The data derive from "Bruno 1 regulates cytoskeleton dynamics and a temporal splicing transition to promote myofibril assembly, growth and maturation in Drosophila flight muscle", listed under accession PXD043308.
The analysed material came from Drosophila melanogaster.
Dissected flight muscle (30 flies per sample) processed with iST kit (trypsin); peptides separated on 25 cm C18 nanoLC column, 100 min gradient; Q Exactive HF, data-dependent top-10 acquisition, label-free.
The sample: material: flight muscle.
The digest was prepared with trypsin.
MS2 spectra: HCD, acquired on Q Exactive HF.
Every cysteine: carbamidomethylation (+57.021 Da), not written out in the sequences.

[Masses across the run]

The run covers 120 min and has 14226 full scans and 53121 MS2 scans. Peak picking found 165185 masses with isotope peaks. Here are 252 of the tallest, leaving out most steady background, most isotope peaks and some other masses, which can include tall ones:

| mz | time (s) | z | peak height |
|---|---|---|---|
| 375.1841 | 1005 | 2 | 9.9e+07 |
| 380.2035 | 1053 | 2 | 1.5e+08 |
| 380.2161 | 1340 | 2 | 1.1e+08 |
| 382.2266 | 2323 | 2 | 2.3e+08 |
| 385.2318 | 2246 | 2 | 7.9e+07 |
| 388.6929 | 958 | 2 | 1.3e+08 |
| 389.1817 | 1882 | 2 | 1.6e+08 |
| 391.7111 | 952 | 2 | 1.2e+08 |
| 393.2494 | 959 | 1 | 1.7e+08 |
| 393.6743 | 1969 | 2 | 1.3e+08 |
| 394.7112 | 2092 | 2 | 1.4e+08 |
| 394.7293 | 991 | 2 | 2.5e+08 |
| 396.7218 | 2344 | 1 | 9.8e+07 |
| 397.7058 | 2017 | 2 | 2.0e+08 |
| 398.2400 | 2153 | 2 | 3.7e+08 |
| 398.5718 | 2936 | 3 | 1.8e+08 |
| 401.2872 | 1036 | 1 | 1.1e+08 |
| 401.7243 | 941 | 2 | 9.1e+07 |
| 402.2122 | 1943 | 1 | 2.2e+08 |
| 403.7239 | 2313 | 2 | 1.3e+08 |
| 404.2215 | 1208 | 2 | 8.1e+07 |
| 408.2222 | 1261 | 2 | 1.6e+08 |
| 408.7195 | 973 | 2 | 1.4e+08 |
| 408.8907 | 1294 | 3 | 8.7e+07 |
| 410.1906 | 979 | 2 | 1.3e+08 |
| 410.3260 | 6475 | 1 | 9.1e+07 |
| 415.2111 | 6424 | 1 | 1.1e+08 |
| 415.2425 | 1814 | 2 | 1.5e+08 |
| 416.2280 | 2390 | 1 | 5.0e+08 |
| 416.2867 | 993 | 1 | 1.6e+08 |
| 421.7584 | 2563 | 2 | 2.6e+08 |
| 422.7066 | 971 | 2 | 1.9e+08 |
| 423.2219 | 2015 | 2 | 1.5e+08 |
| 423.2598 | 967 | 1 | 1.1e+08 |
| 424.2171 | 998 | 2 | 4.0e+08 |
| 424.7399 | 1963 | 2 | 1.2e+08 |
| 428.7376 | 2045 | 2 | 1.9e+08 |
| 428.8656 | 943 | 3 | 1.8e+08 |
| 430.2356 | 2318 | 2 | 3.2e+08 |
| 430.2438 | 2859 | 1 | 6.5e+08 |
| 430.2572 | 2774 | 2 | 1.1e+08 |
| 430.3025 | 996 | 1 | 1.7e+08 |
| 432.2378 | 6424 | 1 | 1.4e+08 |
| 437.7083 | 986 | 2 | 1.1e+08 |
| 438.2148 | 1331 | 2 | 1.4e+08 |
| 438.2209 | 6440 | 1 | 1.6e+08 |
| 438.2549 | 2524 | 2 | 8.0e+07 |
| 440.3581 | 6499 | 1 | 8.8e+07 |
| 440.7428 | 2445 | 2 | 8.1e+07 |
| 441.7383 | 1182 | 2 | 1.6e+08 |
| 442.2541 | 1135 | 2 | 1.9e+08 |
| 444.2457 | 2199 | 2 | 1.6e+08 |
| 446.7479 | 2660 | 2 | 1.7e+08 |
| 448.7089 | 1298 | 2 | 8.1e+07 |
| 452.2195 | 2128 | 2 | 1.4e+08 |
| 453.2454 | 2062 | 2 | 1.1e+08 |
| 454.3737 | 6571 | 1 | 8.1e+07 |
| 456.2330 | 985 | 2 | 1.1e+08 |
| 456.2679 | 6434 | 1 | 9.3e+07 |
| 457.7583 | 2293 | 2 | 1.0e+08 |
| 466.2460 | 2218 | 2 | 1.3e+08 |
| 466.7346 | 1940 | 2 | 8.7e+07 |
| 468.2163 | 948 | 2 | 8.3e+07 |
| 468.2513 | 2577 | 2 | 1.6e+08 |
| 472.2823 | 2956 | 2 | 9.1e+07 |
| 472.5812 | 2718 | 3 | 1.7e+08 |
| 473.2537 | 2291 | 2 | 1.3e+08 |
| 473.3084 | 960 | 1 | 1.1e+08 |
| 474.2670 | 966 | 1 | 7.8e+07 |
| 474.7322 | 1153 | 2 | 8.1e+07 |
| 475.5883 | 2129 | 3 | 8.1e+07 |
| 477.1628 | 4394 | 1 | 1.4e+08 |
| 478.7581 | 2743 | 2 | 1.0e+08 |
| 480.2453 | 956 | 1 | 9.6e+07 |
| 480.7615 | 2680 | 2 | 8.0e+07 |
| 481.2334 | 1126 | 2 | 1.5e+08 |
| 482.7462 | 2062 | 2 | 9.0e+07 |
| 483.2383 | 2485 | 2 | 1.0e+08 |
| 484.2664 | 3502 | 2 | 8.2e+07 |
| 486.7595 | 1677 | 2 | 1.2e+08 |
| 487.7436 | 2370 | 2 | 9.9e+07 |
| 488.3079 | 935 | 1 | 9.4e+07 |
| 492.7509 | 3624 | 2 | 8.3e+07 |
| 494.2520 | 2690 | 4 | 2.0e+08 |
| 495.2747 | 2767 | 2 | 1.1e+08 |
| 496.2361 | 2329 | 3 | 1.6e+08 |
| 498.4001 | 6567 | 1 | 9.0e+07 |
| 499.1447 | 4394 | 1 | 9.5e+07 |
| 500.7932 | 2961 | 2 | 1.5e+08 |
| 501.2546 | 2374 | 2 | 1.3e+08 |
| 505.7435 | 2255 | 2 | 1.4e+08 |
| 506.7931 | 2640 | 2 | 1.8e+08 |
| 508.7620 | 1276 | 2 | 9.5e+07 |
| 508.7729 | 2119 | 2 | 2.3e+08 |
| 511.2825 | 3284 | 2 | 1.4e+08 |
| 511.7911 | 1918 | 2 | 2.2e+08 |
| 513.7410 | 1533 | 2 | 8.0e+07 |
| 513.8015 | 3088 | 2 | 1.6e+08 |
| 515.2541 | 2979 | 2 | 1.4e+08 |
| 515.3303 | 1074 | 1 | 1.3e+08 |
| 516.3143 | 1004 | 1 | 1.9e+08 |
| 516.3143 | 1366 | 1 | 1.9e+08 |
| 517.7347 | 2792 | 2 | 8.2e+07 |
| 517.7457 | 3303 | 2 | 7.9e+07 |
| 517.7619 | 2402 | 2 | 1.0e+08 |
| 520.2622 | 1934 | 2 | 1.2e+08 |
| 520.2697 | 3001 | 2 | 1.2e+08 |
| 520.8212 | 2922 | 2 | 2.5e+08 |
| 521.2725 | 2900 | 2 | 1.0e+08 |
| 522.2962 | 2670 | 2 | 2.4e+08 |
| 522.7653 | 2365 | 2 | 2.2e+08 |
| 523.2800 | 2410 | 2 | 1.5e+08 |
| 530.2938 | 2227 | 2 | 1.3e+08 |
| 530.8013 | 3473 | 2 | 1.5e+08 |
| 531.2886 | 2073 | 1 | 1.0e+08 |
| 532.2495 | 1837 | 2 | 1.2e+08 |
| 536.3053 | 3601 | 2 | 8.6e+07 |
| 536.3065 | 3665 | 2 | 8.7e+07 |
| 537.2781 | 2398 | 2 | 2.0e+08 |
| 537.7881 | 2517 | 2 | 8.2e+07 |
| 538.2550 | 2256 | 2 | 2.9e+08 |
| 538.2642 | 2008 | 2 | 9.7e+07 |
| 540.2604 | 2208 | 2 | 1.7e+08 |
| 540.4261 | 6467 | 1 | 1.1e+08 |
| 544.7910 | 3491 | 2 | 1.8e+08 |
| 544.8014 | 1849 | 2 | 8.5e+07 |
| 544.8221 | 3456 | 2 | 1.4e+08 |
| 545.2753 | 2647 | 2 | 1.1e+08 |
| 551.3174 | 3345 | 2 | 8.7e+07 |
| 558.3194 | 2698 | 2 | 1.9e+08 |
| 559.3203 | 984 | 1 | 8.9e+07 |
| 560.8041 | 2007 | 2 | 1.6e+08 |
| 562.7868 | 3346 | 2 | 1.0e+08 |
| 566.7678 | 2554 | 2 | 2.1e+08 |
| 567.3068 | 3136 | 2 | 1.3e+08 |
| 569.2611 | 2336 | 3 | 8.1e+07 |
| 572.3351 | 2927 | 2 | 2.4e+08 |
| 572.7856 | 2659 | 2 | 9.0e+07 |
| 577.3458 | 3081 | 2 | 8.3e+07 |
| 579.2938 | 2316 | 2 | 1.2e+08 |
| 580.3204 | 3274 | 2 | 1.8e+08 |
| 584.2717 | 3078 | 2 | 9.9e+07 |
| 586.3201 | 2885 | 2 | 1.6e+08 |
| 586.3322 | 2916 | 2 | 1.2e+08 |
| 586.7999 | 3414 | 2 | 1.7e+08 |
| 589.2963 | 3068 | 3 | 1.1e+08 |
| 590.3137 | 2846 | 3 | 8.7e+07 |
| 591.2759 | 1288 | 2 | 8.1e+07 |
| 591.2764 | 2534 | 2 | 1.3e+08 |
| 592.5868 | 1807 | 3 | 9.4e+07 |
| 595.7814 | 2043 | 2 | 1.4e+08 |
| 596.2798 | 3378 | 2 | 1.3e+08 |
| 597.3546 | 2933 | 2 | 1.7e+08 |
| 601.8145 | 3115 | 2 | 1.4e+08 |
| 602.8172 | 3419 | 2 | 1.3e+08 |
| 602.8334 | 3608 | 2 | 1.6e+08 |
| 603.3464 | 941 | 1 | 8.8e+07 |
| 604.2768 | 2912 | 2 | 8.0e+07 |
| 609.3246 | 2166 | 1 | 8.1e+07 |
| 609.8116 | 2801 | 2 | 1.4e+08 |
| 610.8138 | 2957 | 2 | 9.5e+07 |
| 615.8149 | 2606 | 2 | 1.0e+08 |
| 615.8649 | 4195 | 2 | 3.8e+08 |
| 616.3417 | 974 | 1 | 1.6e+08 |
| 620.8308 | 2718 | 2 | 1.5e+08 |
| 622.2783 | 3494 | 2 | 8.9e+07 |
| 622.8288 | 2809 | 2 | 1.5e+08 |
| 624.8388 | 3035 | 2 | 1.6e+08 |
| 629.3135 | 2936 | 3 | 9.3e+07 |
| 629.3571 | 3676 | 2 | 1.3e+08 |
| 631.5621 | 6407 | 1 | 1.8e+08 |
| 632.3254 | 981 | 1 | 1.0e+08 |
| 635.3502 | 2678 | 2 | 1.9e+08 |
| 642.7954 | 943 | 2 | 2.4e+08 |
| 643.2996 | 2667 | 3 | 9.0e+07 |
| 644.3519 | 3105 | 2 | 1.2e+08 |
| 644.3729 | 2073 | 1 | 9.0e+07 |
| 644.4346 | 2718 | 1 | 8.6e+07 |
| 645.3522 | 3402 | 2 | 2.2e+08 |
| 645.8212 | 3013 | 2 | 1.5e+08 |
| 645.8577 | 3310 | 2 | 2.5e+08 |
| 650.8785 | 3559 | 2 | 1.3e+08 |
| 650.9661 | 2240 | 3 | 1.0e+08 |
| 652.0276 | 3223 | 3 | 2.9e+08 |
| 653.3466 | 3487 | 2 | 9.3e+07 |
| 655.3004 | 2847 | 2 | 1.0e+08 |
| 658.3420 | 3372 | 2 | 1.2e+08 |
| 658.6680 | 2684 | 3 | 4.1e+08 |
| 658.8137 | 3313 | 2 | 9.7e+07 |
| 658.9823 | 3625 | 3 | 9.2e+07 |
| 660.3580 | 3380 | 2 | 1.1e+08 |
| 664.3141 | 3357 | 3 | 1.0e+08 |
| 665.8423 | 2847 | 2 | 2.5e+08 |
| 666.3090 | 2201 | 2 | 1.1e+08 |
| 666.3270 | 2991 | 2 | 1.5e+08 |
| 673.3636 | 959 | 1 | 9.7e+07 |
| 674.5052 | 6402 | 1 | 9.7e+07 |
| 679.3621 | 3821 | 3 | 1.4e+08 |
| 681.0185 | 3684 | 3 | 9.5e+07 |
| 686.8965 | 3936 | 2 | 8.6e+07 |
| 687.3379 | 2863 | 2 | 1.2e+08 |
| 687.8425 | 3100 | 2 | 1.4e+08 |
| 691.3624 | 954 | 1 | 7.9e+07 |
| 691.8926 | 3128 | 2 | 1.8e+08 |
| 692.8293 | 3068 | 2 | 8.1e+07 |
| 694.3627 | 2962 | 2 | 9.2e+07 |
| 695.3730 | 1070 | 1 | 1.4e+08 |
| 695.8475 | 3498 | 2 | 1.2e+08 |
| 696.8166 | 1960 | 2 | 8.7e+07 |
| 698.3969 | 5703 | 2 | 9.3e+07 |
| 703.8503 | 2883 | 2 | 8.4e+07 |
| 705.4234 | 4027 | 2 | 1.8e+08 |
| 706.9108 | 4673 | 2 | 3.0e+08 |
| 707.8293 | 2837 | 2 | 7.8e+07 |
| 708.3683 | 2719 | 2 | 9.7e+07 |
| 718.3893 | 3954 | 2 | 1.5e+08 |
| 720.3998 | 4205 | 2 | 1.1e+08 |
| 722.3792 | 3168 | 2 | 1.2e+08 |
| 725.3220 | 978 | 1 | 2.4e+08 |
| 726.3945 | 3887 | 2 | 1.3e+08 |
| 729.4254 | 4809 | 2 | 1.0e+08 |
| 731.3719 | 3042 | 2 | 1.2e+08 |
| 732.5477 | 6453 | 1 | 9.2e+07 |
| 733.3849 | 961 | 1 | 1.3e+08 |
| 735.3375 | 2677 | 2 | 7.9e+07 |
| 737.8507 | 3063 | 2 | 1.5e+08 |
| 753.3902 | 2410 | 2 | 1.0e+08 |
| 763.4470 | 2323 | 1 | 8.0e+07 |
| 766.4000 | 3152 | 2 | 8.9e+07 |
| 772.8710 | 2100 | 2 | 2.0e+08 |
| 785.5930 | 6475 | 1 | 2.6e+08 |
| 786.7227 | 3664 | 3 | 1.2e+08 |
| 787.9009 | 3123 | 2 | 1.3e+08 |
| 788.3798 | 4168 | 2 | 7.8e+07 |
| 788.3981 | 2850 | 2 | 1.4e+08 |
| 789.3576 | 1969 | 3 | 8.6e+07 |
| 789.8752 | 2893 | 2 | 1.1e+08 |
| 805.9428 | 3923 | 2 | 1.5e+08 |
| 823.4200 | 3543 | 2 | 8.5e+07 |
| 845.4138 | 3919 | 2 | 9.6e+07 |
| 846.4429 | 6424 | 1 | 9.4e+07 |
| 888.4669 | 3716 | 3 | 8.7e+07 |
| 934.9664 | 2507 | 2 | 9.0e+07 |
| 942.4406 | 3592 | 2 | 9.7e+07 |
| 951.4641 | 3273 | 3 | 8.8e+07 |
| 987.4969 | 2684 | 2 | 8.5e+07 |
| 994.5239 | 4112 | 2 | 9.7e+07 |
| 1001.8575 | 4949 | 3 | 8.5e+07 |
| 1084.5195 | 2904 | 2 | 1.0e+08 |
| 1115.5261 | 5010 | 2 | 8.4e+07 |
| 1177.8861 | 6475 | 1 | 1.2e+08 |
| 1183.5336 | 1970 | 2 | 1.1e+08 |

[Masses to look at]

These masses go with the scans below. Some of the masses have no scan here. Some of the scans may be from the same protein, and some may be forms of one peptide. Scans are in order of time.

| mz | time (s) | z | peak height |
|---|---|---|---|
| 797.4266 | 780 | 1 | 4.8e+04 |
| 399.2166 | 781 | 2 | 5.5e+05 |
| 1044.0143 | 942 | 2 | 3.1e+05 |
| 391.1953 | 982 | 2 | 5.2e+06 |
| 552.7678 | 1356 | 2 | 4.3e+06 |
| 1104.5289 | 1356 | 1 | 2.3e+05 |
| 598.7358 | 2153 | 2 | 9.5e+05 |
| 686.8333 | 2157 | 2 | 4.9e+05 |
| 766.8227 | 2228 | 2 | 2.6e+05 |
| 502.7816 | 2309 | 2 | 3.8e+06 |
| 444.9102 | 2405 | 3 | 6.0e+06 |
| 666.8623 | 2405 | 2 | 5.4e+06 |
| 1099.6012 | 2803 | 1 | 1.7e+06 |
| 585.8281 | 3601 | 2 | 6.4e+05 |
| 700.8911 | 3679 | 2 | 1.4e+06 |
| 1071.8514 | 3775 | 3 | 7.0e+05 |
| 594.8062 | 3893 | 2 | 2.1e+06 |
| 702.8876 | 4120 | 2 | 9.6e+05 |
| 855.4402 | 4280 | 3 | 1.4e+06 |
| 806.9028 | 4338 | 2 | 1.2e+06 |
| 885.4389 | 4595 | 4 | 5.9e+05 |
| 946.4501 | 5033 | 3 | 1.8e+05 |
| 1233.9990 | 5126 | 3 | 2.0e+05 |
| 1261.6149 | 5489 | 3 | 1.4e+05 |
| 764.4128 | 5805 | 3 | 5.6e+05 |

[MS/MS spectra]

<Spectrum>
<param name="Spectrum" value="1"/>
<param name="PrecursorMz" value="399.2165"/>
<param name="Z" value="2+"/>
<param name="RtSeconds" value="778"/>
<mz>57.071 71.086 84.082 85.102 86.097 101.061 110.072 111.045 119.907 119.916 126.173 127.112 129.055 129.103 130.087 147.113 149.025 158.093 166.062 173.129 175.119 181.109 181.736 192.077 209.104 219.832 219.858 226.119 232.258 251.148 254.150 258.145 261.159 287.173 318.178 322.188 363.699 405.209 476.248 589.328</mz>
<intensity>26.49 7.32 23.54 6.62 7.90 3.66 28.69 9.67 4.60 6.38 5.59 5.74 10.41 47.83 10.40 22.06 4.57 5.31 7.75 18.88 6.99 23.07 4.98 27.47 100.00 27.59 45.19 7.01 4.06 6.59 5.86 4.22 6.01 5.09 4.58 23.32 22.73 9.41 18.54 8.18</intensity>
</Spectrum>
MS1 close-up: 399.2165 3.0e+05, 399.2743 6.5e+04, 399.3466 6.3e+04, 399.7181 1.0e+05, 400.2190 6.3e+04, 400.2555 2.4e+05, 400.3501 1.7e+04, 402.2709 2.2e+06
Ions assigned:
209.104	b2
129.103	y1-H2O
110.072	H immonium
84.082	K-NH3 immonium
322.188	b3
181.109	a2
363.699	y7 2+
147.113	y1
476.248	y5
130.087	y1-NH3
405.209	y4
589.328	y6
86.097	L/I immonium
261.159	y2
318.178	y3
Suggested sequence: AHIASGNK
Reliability: 0.99
Source protein: Torsin-like protein (Torsin, O77277)

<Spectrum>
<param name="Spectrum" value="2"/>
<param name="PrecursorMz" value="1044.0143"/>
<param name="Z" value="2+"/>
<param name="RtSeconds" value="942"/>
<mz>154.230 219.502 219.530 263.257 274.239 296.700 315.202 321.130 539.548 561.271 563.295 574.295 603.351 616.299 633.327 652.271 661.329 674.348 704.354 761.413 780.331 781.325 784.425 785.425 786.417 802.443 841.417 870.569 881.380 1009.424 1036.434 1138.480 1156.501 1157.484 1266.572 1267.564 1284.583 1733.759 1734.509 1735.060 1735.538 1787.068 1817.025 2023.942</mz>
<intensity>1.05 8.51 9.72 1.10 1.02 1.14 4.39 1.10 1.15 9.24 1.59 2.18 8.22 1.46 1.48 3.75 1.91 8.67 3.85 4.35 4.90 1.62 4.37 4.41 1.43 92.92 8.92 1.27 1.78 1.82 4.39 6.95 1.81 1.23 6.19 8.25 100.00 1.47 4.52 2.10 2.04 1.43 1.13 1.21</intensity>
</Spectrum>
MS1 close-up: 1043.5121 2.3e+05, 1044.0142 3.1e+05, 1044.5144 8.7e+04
Ions assigned: no ion series assigned
Suggested sequence: no confident match

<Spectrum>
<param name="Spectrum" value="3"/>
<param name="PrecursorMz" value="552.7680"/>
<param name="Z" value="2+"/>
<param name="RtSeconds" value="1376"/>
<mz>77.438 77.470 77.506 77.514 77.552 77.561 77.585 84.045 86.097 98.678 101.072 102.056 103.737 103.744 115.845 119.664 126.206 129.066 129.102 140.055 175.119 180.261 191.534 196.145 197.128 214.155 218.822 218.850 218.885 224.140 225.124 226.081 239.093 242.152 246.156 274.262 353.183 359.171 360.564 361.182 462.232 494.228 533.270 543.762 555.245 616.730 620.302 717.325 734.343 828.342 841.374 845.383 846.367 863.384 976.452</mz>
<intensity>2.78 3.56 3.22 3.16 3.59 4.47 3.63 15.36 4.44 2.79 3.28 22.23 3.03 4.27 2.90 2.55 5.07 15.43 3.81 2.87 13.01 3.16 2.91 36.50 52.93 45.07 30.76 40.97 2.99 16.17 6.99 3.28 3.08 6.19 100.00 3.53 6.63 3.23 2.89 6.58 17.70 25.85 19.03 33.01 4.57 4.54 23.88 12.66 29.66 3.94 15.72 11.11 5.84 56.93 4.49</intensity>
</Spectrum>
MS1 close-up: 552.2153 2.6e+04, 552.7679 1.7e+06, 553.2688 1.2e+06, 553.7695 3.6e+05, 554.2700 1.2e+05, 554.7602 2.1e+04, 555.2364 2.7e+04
Ions assigned:
246.156	y2
863.384	y8
214.155	a2
543.762	precursor-H2O 2+
734.343	y7
620.302	y6
102.056	E immonium
533.270	y5
462.232	y4
224.140	b2-H2O
841.374	b8-H2O
84.045	E-H2O immonium
175.119	y1
717.325	y7-NH3
845.383	y8-H2O
225.124	b2-NH3
353.183	b3-H2O
361.182	y3
242.152	b2
846.367	y8-NH3
555.245	b5-NH3
86.097	L/I immonium
101.072	a1
Suggested sequence: QIENSATDAR
Reliability: 0.99
Source protein: Peptidyl-prolyl cis-trans isomerase (Dmel\CG2852, Q9W227)

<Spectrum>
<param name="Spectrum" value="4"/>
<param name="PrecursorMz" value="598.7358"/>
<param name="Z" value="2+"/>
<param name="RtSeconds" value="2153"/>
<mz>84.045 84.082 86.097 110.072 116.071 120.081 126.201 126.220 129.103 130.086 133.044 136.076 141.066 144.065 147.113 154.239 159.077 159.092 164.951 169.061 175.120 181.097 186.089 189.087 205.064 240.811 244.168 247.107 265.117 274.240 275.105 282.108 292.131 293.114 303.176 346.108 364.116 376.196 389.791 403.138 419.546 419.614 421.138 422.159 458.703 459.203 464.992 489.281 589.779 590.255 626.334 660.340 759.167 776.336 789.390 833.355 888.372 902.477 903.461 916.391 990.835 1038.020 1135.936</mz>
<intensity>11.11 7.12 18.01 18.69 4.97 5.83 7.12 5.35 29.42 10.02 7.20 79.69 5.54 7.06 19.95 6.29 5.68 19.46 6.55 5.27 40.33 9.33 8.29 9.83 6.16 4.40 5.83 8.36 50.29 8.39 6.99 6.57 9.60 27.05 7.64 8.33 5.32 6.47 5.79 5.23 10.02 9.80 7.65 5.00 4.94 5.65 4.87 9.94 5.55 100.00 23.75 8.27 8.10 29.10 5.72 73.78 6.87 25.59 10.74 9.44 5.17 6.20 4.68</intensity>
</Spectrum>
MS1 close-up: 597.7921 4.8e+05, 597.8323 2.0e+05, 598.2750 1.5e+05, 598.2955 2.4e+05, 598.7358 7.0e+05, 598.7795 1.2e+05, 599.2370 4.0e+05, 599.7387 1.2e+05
Ions assigned:
590.255	y5
833.355	y7
175.120	y1
776.336	y6
159.092	W immonium
84.045	E-H2O immonium
189.087	a2
916.391	y8-CH4SO
346.108	b3-H2O
421.138	b4
364.116	b3
Suggested sequence: DTM[+15.9949]GWGENDR
Reliability: 0.90
Source protein: Serine/threonine-protein phosphatase alpha-2 isoform (Pp1-87B, P12982) (or a close relative)

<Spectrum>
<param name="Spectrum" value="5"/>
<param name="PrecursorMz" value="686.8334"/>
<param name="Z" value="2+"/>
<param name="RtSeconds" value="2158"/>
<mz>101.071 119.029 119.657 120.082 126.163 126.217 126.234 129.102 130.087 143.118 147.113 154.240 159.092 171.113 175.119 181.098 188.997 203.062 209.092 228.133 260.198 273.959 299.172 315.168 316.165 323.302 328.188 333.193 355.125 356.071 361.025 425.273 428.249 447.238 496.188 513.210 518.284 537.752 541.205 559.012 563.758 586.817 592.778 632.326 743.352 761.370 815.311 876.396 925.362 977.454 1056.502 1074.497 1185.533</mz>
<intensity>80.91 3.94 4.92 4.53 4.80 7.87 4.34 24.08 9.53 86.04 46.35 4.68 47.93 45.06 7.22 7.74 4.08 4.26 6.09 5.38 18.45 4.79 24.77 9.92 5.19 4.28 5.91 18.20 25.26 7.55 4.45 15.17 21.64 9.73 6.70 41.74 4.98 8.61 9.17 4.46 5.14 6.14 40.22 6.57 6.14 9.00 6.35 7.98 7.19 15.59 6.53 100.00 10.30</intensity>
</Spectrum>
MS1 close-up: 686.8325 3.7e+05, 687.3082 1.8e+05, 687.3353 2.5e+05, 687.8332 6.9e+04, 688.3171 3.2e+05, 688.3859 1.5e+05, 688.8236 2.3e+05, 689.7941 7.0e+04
Ions assigned:
1074.497	y9
143.118	a2
101.071	Q immonium
147.113	y1
171.113	b2
592.778	y10-H2O 2+
299.172	b3
129.102	y1-H2O
260.198	y2
977.454	y8
1185.533	y10-NH3
130.087	y1-NH3
761.370	y6
537.752	y9 2+
876.396	y7
632.326	y5
743.352	y6-H2O
228.133	int. VQ
518.284	y4
Suggested sequence: AVQPTDENEEIK
Reliability: 0.99
Source protein: Uncharacterized protein (Dmel\CG43318, A0A0B4K7B4)

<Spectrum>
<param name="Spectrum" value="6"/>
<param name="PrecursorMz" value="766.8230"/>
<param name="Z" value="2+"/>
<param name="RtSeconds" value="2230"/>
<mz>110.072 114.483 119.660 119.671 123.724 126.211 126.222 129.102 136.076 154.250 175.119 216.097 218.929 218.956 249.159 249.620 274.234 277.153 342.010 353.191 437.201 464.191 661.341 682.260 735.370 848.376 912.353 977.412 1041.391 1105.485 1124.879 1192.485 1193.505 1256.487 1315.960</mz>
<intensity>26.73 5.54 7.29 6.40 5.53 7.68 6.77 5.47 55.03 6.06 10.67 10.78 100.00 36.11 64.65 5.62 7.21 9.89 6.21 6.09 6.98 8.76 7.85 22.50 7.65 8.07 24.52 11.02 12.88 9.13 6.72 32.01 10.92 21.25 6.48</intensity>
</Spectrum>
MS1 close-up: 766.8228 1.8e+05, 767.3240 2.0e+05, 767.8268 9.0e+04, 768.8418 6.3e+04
Ions assigned:
249.159	a2
136.076	Y immonium
1192.485	y11-CH4SO
912.353	y7
682.260	y5
1256.487	y11
1041.391	y8
216.097	int. SGA
175.119	y1
277.153	b2
464.191	y3
Suggested sequence: IYSGAETEAM[+15.9949]CER
Reliability: 0.99
Source protein: Miles to go, isoform E (mtgo, B7YZW3)

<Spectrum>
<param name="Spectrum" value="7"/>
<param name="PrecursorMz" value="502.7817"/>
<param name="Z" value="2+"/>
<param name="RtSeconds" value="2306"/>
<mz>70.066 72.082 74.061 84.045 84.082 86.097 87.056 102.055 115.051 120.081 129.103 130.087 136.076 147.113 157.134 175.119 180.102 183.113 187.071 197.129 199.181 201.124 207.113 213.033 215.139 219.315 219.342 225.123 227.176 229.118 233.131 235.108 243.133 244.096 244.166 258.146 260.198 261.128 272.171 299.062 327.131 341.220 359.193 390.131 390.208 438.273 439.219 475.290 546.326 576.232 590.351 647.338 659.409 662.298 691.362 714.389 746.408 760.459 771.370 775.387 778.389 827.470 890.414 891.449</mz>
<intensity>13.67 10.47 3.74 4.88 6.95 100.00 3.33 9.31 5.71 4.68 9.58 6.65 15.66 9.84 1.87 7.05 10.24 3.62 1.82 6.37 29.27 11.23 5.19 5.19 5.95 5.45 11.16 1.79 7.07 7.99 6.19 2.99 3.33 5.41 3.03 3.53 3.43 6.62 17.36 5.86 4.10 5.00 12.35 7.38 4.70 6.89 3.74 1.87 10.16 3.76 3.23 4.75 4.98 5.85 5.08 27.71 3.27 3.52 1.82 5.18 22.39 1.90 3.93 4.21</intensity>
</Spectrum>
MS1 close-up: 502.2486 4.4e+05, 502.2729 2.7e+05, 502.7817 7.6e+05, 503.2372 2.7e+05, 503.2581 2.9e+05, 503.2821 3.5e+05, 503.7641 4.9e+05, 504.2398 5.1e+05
Ions assigned: no ion series assigned
Suggested sequence: unknown

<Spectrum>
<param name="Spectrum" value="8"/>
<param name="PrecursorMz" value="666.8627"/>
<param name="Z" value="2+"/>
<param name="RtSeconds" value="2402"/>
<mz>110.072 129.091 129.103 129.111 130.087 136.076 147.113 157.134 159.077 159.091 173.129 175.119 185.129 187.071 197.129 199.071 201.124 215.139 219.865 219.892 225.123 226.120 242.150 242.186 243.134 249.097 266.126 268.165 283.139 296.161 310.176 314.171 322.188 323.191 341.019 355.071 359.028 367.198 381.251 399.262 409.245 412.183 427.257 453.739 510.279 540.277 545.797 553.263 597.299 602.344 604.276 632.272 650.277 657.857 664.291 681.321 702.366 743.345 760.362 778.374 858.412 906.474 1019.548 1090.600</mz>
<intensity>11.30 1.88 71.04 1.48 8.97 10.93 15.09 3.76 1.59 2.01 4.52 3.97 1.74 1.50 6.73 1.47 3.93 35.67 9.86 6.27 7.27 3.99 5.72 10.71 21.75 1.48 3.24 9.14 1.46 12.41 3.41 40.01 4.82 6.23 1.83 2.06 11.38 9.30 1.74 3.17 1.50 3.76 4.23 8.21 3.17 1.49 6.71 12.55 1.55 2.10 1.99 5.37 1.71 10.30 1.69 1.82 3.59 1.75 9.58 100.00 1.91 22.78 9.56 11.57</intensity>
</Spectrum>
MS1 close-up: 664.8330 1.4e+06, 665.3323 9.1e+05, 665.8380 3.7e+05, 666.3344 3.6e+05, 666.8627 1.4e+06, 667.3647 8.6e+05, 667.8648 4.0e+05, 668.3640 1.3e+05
Ions assigned:
778.374	y7
129.103	y1-H2O
314.171	b3
215.139	a2
906.474	y8
243.134	b2
147.113	y1
553.263	y5
296.161	b3-H2O
1090.600	y10
136.076	Y immonium
242.186	int. LK
657.857	precursor-H2O 2+
760.362	y7-H2O
1019.548	y9
367.198	y3
130.087	y1-NH3
453.739	y8 2+
225.123	b2-H2O
545.797	y10 2+
632.272	int. PQGEGY
427.257	b4
226.120	int. PQ
157.134	int. LA-CO
412.183	int. PQGE
310.176	y2
399.262	a4
510.279	y9 2+
602.344	y11 2+
681.321	y6
185.129	int. LA
664.291	y6-NH3
159.077	int. GE-CO
409.245	b4-H2O
187.071	int. GE
283.139	int. PQG
Suggested sequence: ELALKPQGEGYK
Reliability: 0.99
Source protein: Peptidyl-prolyl cis-trans isomerase (Dmel\CG2852, Q9W227)

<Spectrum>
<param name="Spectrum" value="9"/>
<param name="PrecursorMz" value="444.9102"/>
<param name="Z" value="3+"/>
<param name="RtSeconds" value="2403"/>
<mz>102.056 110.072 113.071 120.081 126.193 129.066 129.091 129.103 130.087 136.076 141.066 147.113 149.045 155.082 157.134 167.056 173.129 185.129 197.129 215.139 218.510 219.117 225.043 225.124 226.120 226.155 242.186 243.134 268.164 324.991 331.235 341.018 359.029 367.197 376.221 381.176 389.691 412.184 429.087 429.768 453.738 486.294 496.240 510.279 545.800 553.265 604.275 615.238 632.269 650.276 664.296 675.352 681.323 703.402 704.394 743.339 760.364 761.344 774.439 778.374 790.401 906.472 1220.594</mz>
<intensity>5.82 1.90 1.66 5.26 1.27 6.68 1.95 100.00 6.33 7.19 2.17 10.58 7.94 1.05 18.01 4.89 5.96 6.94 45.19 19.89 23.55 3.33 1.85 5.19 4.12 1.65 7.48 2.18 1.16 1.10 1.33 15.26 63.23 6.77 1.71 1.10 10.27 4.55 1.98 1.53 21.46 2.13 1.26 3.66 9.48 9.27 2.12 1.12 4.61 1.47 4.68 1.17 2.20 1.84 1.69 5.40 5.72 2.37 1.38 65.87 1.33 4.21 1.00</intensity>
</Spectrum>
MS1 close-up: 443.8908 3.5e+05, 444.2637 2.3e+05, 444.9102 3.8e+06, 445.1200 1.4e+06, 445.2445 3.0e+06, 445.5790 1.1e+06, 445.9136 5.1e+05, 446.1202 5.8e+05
Same neutral mass as scan 8, at another charge and at about the same time. The peaks in common include that scan's y3, y5, y6, y7, y8, y8 2+, y9 2+ and y10 2+.
Ions assigned:
129.103	y1-H2O
778.374	y7
453.738	y8 2+
215.139	a2
147.113	y1
389.691	y7 2+
545.800	y10 2+
553.265	y5
136.076	Y immonium
367.197	y3
130.087	y1-NH3
102.056	a1
760.364	y7-H2O
225.124	b2-H2O
664.296	y6-NH3
632.269	int. PQGEGY
412.184	int. PQGE
906.472	y8
510.279	y9 2+
761.344	y7-NH3
681.323	y6
243.134	b2
496.240	y4
381.176	y7-NH3 2+
Suggested sequence: ELALKPQGEGYK
Reliability: 0.99
Source protein: Peptidyl-prolyl cis-trans isomerase (Dmel\CG2852, Q9W227)

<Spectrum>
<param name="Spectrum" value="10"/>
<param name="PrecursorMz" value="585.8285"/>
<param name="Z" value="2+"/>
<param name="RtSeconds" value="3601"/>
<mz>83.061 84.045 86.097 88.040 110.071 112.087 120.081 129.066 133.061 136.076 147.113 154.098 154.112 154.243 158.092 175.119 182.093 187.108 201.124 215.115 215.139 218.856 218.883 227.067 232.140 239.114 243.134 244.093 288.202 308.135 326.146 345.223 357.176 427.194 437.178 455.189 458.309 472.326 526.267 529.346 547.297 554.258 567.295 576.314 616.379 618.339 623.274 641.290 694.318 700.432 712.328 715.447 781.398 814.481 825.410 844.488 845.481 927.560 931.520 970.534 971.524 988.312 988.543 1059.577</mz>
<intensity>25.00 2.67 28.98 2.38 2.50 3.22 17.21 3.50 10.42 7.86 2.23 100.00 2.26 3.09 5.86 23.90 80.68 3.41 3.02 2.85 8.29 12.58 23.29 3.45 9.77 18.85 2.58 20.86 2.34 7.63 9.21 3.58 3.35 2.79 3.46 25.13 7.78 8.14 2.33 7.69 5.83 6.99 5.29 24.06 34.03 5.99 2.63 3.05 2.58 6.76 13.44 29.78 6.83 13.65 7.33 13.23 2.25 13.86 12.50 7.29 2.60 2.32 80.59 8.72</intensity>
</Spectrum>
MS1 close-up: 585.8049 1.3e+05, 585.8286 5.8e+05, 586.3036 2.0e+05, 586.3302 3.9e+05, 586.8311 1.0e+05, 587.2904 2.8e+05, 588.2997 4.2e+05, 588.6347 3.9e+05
Ions assigned:
86.097	L/I immonium
175.119	y1
244.093	b2
927.560	y8
814.481	y7
472.326	y4
700.432	y6
158.092	y1-NH3
227.067	b2-NH3
357.176	b3
112.087	R-NH3 immonium
84.045	Q-NH3 immonium
88.040	a1
288.202	y2
Suggested sequence: DQLNDIALLR
Reliability: 0.99
Source protein: Melanization protease 1 (MP1, A0A126GUP6)

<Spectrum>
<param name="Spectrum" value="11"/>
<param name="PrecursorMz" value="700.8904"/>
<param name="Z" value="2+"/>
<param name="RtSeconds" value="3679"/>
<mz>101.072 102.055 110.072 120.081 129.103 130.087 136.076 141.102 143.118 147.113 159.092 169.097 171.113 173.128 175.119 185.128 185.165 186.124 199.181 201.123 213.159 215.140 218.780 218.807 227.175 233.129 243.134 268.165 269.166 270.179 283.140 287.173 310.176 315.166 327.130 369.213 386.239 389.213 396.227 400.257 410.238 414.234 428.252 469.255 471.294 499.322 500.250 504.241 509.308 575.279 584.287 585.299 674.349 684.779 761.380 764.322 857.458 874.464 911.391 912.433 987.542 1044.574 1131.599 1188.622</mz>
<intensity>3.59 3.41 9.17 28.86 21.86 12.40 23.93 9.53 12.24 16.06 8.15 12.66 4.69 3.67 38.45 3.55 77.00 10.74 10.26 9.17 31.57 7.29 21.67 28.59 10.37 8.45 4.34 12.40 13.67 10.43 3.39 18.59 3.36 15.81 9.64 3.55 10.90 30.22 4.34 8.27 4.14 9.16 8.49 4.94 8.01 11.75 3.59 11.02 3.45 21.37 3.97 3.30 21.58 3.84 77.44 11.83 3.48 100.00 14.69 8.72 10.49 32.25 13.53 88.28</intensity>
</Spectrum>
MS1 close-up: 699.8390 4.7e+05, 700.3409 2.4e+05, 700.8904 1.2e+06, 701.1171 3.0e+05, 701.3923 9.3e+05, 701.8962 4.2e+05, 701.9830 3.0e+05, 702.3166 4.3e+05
Ions assigned:
874.464	y8
1188.622	y12
761.380	y7
185.165	a2
175.119	y1
1044.574	y10
213.159	b2
389.213	y3
674.349	y6
575.279	y5
315.166	int. GSGI
1131.599	y11
143.118	int. GI-CO
504.241	y4
386.239	a5
987.542	y9
270.179	b3
227.175	int. IL
199.181	int. IL-CO
201.123	int. LS
414.234	b5
171.113	int. GI
396.227	b5-H2O
173.128	int. LS-CO
509.308	b6-H2O
Suggested sequence: LVGSGILSVADVDR
Reliability: 0.99
Source protein: Beta hydroxy acid dehydrogenase 2 (Had2, Q5U1B0)

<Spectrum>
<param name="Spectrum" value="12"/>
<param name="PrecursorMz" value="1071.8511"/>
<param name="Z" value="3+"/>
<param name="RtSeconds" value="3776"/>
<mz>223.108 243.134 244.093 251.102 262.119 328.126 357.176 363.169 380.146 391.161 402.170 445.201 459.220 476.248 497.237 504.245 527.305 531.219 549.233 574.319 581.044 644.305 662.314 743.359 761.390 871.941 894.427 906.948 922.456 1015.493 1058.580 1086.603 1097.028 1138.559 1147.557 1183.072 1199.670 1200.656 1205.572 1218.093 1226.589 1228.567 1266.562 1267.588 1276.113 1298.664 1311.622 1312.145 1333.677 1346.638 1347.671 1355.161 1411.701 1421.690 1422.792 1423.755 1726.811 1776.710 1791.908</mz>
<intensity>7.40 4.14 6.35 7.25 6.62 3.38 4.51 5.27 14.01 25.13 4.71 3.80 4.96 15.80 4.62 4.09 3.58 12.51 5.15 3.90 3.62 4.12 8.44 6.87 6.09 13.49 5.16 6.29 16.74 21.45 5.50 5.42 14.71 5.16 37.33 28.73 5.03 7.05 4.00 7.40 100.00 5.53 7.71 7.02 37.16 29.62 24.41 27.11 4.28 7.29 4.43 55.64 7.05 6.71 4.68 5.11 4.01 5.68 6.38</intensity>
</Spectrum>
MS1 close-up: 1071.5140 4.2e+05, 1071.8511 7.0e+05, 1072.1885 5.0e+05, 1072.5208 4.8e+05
Ions assigned:
1226.589	y22 2+
1355.161	y25 2+
1147.557	y20 2+
1276.113	y23 2+
1183.072	y21 2+
391.161	b4
1311.622	y24 2+
1015.493	y18 2+
922.456	y16 2+
476.248	a5
1097.028	y19 2+
871.941	y15 2+
662.314	b7
1218.093	y22-NH3 2+
1346.638	y25-NH3 2+
1411.701	y26 2+
1267.588	y23-NH3 2+
743.359	b8-H2O
262.119	b3
244.093	int. GGE
761.390	b8
1058.580	y9
363.169	a4
1138.559	y20-H2O 2+
357.176	int. GGEI
243.134	int. EI
644.305	b7-H2O
504.245	b5
Suggested sequence: FGGEISAVSATYGETPNTQEDRETLAEIAR via the M+1 peak
Reliability: 0.90
Source protein: Beta hydroxy acid dehydrogenase 2 (Had2, Q5U1B0)

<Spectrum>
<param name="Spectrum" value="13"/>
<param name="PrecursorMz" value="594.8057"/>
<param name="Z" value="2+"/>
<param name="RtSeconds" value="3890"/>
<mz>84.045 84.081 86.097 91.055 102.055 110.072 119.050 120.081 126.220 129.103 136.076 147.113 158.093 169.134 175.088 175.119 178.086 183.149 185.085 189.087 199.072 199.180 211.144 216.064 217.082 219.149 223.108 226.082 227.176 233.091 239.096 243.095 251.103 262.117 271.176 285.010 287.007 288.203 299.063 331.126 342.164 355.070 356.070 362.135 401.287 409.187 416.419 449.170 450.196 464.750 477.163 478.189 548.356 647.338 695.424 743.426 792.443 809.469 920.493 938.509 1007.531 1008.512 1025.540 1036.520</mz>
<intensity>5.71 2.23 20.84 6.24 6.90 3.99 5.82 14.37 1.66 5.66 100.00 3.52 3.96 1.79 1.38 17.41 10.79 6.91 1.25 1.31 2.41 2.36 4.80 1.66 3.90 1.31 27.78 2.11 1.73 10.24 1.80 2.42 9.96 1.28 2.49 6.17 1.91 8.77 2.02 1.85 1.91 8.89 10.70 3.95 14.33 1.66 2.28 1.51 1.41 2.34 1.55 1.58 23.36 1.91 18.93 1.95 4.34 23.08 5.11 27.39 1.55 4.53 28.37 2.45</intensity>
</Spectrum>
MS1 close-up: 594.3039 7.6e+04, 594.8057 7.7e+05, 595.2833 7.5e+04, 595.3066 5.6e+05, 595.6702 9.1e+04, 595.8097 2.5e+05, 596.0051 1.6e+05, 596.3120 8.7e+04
Ions assigned:
136.076	Y immonium
1025.540	y8
223.108	a2
938.509	y7
548.356	y4
809.469	y6
86.097	L/I immonium
695.424	y5
175.119	y1
120.081	F immonium
401.287	y3
233.091	b2-H2O
251.103	b2
288.203	y2
102.055	E immonium
84.045	E-H2O immonium
920.493	y7-H2O
1008.512	y8-NH3
792.443	y6-NH3
158.093	y1-NH3
362.135	b3-H2O
217.082	int. SE
271.176	y2-NH3
199.072	int. SE-H2O
199.180	int. LL-CO
331.126	int. SEN
227.176	int. LL
409.187	int. NFF
477.163	b4-NH3
1007.531	y8-H2O
189.087	int. SE-CO
262.117	int. NF
Suggested sequence: YSENFFLLR
Reliability: 0.99
Source protein: Serine/threonine-protein phosphatase alpha-2 isoform (Pp1-87B, P12982) (or a close relative)

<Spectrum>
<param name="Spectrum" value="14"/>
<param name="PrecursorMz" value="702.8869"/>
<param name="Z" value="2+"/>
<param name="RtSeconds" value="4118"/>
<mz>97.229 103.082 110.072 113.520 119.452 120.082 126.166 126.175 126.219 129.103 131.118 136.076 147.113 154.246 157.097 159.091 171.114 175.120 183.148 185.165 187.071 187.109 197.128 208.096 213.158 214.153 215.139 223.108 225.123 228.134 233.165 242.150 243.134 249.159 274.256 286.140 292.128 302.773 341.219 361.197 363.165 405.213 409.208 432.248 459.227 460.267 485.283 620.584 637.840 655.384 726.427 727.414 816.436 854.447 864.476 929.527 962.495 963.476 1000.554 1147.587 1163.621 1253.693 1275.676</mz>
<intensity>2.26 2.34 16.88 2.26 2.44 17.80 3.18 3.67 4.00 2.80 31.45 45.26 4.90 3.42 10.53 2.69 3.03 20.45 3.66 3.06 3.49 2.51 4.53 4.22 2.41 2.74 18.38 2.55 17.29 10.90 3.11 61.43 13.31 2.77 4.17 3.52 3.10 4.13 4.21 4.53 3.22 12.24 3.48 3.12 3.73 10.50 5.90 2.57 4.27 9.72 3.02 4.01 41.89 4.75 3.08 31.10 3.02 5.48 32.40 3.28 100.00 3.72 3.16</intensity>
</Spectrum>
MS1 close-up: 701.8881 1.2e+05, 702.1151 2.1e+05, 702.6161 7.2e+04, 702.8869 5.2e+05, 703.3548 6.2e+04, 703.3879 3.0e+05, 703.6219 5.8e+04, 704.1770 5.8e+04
Ions assigned:
1163.621	y9
242.150	b2
136.076	Y immonium
816.436	y6
1000.554	y8
929.527	y7
175.120	y1
225.123	b2-NH3
405.213	b3
228.134	int. LN
460.267	y3
361.197	y2
341.219	int. ILN
459.227	b4-NH3
363.165	int. QYA
292.128	int. QY
214.153	a2
159.091	W immonium
Suggested sequence: IQYAILNEVWR
Reliability: 0.99
Source protein: Beta hydroxy acid dehydrogenase 2 (Had2, Q5U1B0)

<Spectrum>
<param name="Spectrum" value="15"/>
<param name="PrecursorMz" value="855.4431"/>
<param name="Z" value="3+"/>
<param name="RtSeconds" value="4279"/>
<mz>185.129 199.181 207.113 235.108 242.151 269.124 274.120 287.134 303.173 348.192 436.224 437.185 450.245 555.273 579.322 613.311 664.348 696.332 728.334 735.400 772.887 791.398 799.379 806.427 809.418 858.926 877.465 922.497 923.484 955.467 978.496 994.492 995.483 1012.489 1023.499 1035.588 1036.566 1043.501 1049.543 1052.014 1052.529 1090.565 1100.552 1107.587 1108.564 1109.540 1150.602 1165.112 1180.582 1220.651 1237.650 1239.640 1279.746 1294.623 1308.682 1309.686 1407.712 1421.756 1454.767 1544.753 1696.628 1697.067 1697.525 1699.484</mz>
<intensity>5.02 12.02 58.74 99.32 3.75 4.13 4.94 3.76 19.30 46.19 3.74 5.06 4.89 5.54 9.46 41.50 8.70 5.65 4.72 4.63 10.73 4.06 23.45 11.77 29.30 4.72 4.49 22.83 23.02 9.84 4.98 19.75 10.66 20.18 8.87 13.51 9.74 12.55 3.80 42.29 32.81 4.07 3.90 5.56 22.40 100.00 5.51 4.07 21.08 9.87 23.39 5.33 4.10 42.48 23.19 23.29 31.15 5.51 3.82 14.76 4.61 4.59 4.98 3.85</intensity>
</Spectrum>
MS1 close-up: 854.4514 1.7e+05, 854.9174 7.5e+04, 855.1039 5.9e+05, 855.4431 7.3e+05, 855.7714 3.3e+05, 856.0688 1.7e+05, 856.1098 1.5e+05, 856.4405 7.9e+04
Ions assigned:
1109.540	y10
235.108	b2
207.113	a2
348.192	b3
1294.623	y12
1052.014	y20 2+
613.311	y4
1407.712	y13
799.379	y6
1108.564	y21 2+
1180.582	y11
1012.489	y9
994.492	y9-H2O
303.173	y2
1544.753	y14
1043.501	y20-NH3 2+
772.887	y14 2+
955.467	y8
1023.499	y19 2+
555.273	y10 2+
185.129	int. AL
450.245	y3
728.334	y5
858.926	y16 2+
1165.112	y22 2+
1454.767	b14
Suggested sequence: YALLGSLETAHLNAPGGVADYFQR via the M+1 peak
Reliability: 0.99
Source protein: Beta hydroxy acid dehydrogenase 2 (Had2, Q5U1B0)

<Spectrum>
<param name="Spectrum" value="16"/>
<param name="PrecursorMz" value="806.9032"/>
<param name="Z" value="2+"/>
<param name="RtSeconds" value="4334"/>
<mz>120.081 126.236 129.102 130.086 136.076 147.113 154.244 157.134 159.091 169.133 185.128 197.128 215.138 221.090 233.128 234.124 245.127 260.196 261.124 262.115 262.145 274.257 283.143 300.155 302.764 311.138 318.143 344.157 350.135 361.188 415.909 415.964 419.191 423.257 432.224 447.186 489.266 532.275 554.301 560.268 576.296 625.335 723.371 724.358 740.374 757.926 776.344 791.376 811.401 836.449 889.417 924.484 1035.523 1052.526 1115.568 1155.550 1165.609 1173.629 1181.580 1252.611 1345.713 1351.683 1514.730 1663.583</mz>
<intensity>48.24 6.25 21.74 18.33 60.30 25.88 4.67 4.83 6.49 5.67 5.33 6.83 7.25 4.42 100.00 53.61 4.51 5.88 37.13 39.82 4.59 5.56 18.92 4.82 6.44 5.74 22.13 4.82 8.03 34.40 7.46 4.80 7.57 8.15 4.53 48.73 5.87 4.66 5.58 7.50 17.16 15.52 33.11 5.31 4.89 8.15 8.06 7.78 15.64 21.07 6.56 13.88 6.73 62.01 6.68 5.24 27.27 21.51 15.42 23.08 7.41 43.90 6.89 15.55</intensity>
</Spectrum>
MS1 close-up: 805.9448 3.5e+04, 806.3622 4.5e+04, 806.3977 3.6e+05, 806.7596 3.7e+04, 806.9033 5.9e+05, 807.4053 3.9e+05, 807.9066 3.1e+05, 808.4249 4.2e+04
Ions assigned:
1052.526	y9
136.076	Y immonium
234.124	a2
120.081	F immonium
1351.683	y12
262.115	b2
361.188	b3
147.113	y1
1252.611	y11
129.102	y1-H2O
130.086	y1-NH3
811.401	y7
625.335	y5
1181.580	y10
924.484	y8
423.257	y3
1035.523	y9-NH3
260.196	y2
554.301	y4
185.128	int. IA
740.374	y6
157.134	int. IA-CO
344.157	b3-NH3
300.155	int. VAE
432.224	b4
Suggested sequence: NFVAEQIADAMYLK
Reliability: 0.99
Source protein: Torsin-like protein (Torsin, O77277)

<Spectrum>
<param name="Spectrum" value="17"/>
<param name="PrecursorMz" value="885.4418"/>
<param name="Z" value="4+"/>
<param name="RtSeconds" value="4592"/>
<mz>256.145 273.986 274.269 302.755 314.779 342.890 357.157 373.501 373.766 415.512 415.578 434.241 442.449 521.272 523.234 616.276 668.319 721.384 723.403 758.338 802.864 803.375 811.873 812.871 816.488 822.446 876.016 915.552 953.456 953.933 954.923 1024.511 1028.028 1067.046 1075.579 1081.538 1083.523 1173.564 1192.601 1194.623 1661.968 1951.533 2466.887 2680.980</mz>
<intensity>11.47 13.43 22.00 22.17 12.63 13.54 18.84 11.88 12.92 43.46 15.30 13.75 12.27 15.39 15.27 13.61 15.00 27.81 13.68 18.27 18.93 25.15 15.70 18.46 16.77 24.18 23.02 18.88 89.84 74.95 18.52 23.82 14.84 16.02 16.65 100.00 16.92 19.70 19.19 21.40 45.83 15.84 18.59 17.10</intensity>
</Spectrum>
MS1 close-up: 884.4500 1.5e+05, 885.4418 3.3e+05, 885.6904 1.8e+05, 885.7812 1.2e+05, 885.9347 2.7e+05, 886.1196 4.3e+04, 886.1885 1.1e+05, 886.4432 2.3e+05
Ions assigned:
1081.538	y11
953.456	b16 2+
721.384	y7
822.446	y8
1024.511	y10
1194.623	y12
802.864	b14-H2O 2+
811.873	b14 2+
521.272	y5
523.234	b9 2+
668.319	b17 3+
434.241	y4
Suggested sequence: STHSNHPFHLVDYSPWPLTGAIGAMTTVSGMVK
Reliability: 0.85
Source protein: Cytochrome c oxidase subunit 3 (mt:CoIII, P00417)

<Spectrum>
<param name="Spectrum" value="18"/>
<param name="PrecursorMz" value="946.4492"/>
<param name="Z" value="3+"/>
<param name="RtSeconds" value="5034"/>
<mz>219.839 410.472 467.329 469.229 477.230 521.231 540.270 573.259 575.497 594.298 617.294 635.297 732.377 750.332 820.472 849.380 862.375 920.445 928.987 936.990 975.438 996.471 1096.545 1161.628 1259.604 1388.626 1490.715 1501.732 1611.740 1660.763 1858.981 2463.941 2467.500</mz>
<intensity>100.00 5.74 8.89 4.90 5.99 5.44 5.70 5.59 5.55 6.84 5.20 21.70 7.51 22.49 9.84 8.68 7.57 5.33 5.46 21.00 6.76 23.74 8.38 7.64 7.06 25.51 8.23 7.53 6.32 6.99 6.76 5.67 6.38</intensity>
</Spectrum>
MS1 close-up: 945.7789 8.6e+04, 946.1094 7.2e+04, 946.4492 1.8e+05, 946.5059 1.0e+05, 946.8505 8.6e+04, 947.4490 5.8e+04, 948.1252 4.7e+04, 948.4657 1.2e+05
Ions assigned:
996.471	y9
750.332	y7
635.297	y6
1490.715	b14
862.375	b8
1259.604	b12-NH3
477.230	y4
617.294	y6-H2O
Suggested sequence: MPSGVFDQLTSLVDYNAFVDGTDNTK via the M+3 peak
Reliability: 0.90
Source protein: Torsin-like protein (Torsin, O77277)

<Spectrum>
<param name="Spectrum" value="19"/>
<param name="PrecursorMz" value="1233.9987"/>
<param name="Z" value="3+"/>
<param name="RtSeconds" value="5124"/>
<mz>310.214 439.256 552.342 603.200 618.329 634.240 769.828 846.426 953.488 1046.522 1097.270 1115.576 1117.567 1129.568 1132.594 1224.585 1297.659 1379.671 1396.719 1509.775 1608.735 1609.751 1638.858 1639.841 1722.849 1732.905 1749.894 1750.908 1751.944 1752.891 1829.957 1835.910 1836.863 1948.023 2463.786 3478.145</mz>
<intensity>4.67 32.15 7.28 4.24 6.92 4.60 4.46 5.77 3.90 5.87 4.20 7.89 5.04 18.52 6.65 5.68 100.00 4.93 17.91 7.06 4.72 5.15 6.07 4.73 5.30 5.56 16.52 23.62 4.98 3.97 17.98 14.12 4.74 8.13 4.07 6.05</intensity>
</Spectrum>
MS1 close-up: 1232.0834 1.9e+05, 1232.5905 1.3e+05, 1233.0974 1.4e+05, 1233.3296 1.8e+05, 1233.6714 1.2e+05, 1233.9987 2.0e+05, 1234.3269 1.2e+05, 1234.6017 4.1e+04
Ions assigned:
1297.659	y12
439.256	int. PLVE
1750.908	b15 iso1
1129.568	y10
1829.957	b16-NH3
1396.719	y13
1749.894	b15
1948.023	y18
1115.576	b10-NH3
552.342	int. PLVEI
618.329	int. PPYFI
1132.594	b10
1638.858	y15
846.426	y8
1732.905	b15-NH3
1379.671	y13-NH3
310.214	int. PLV
1752.891	b32-H2O 2+
Suggested sequence: QQMLVAHPLNPPYFIPLVEIVPAPWTSPSAVER via the M+3 peak
Reliability: 0.60
Source protein: Beta hydroxy acid dehydrogenase 2 (Had2, Q5U1B0), if the peptide is right

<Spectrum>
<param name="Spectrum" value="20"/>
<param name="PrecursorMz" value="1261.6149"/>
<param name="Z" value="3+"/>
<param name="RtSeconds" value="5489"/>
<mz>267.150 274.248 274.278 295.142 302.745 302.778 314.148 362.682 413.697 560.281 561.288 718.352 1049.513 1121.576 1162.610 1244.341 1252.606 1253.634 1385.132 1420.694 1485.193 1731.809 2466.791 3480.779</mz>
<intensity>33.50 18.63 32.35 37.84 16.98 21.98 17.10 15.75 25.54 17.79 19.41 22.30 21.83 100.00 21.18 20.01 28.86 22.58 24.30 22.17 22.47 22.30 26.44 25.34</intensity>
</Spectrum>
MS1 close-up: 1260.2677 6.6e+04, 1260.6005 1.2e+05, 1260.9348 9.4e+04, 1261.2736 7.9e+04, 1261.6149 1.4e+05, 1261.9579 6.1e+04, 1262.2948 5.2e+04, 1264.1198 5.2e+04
Ions assigned:
1121.576	y10
1252.606	y11
1731.809	b15-H2O
1420.694	b12
1049.513	b9
1162.610	b10
561.288	y10 2+
Suggested sequence: SLYSQLDELLEEQ[+0.9840]TVVASSTSTFMPSLYSEGLQK via the M+1 peak
Reliability: 0.45
Lower-ranked matches: SLYSQLDELLEEQTVVASSTSTFMPSLYSEGLQK via the M+2 peak (0.15)
Deamidation and a 13C precursor both add about 1 Da.
Source protein: Beta hydroxy acid dehydrogenase 2 (Had2, Q5U1B0), if the peptide is right

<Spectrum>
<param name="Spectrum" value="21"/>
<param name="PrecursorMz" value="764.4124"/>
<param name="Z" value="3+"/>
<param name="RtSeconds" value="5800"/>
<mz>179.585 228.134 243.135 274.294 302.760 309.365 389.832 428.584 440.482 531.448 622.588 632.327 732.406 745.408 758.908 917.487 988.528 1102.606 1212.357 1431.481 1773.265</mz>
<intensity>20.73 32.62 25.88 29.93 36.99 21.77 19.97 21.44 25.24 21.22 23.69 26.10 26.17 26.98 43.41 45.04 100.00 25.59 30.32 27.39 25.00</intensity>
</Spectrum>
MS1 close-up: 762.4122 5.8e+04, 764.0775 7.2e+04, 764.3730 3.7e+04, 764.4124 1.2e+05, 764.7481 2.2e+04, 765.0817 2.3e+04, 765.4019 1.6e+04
Ions assigned:
988.528	y9
917.487	y8
228.134	b2
745.408	y6
732.406	b6
632.327	y5
Suggested sequence: VQLYDILESQLATALQELDK via the M+1 peak
Reliability: 0.90
Source protein: Beta hydroxy acid dehydrogenase 2 (Had2, Q5U1B0)

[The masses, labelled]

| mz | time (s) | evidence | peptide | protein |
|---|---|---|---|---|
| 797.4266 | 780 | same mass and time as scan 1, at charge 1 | AHIASGNK | Torsin |
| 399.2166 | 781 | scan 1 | AHIASGNK | Torsin |
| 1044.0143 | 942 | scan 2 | no label | - |
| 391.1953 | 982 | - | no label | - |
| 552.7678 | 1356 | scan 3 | QIENSATDAR | Peptidyl-prolyl cis-trans isomerase (Q9W227) |
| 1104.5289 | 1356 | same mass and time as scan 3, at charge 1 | QIENSATDAR | Peptidyl-prolyl cis-trans isomerase (Q9W227) |
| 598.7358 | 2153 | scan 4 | DTM[+15.9949]GWGENDR | Pp1-87B (or a close relative) |
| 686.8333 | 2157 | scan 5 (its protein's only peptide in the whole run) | AVQPTDENEEIK | Uncharacterized protein (A0A0B4K7B4) (rests on one peptide) |
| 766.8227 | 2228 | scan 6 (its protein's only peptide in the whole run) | IYSGAETEAM[+15.9949]CER | mtgo (rests on one peptide) |
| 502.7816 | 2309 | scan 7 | no label | - |
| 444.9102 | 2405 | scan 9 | ELALKPQGEGYK | Peptidyl-prolyl cis-trans isomerase (Q9W227) |
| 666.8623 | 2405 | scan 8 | ELALKPQGEGYK | Peptidyl-prolyl cis-trans isomerase (Q9W227) |
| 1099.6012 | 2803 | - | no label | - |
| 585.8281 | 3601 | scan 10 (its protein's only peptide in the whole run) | DQLNDIALLR | MP1 (rests on one peptide) |
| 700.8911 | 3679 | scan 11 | LVGSGILSVADVDR | Had2 |
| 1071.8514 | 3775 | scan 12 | FGGEISAVSATYGETPNTQEDRETLAEIAR via the M+1 peak | Had2 |
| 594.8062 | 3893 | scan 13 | YSENFFLLR | Pp1-87B (or a close relative) |
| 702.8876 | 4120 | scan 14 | IQYAILNEVWR | Had2 |
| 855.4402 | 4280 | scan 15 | YALLGSLETAHLNAPGGVADYFQR via the M+1 peak | Had2 |
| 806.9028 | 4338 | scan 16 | NFVAEQIADAMYLK | Torsin |
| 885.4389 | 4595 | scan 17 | STHSNHPFHLVDYSPWPLTGAIGAMTTVSGMVK | mt:CoIII |
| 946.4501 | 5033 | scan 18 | MPSGVFDQLTSLVDYNAFVDGTDNTK via the M+3 peak | Torsin |
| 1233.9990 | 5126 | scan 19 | QQMLVAHPLNPPYFIPLVEIVPAPWTSPSAVER via the M+3 peak (uncertain) | Had2, if the peptide is right |
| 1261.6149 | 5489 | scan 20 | SLYSQLDELLEEQ[+0.9840]TVVASSTSTFMPSLYSEGLQK via the M+1 peak (only a guess) | Had2, if the peptide is right |
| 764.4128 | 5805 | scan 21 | VQLYDILESQLATALQELDK via the M+1 peak | Had2 |

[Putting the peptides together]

- Scans 1, 16 and 18: 3 peptides of Torsin-like protein (Torsin, O77277). These scans cover residues 90-97, 115-128 and 181-206 of its 340 residues.
- Scans 3, 8 and 9: 2 peptides of Peptidyl-prolyl cis-trans isomerase (Dmel\CG2852, Q9W227). These scans cover residues 63-74 and 166-175 of its 205 residues.
- Scans 4 and 13: 2 peptides of Serine/threonine-protein phosphatase alpha-2 isoform (Pp1-87B, P12982). These scans cover residues 112-120 and 210-219 of its 302 residues. Each could also come from a close relative.
- Scans 11, 12, 14, 15 and 21: 5 peptides of Beta hydroxy acid dehydrogenase 2 (Had2, Q5U1B0). These scans cover residues 29-48, 195-219 and 229-282 of its 315 residues. Scans 19 and 20 may belong here too.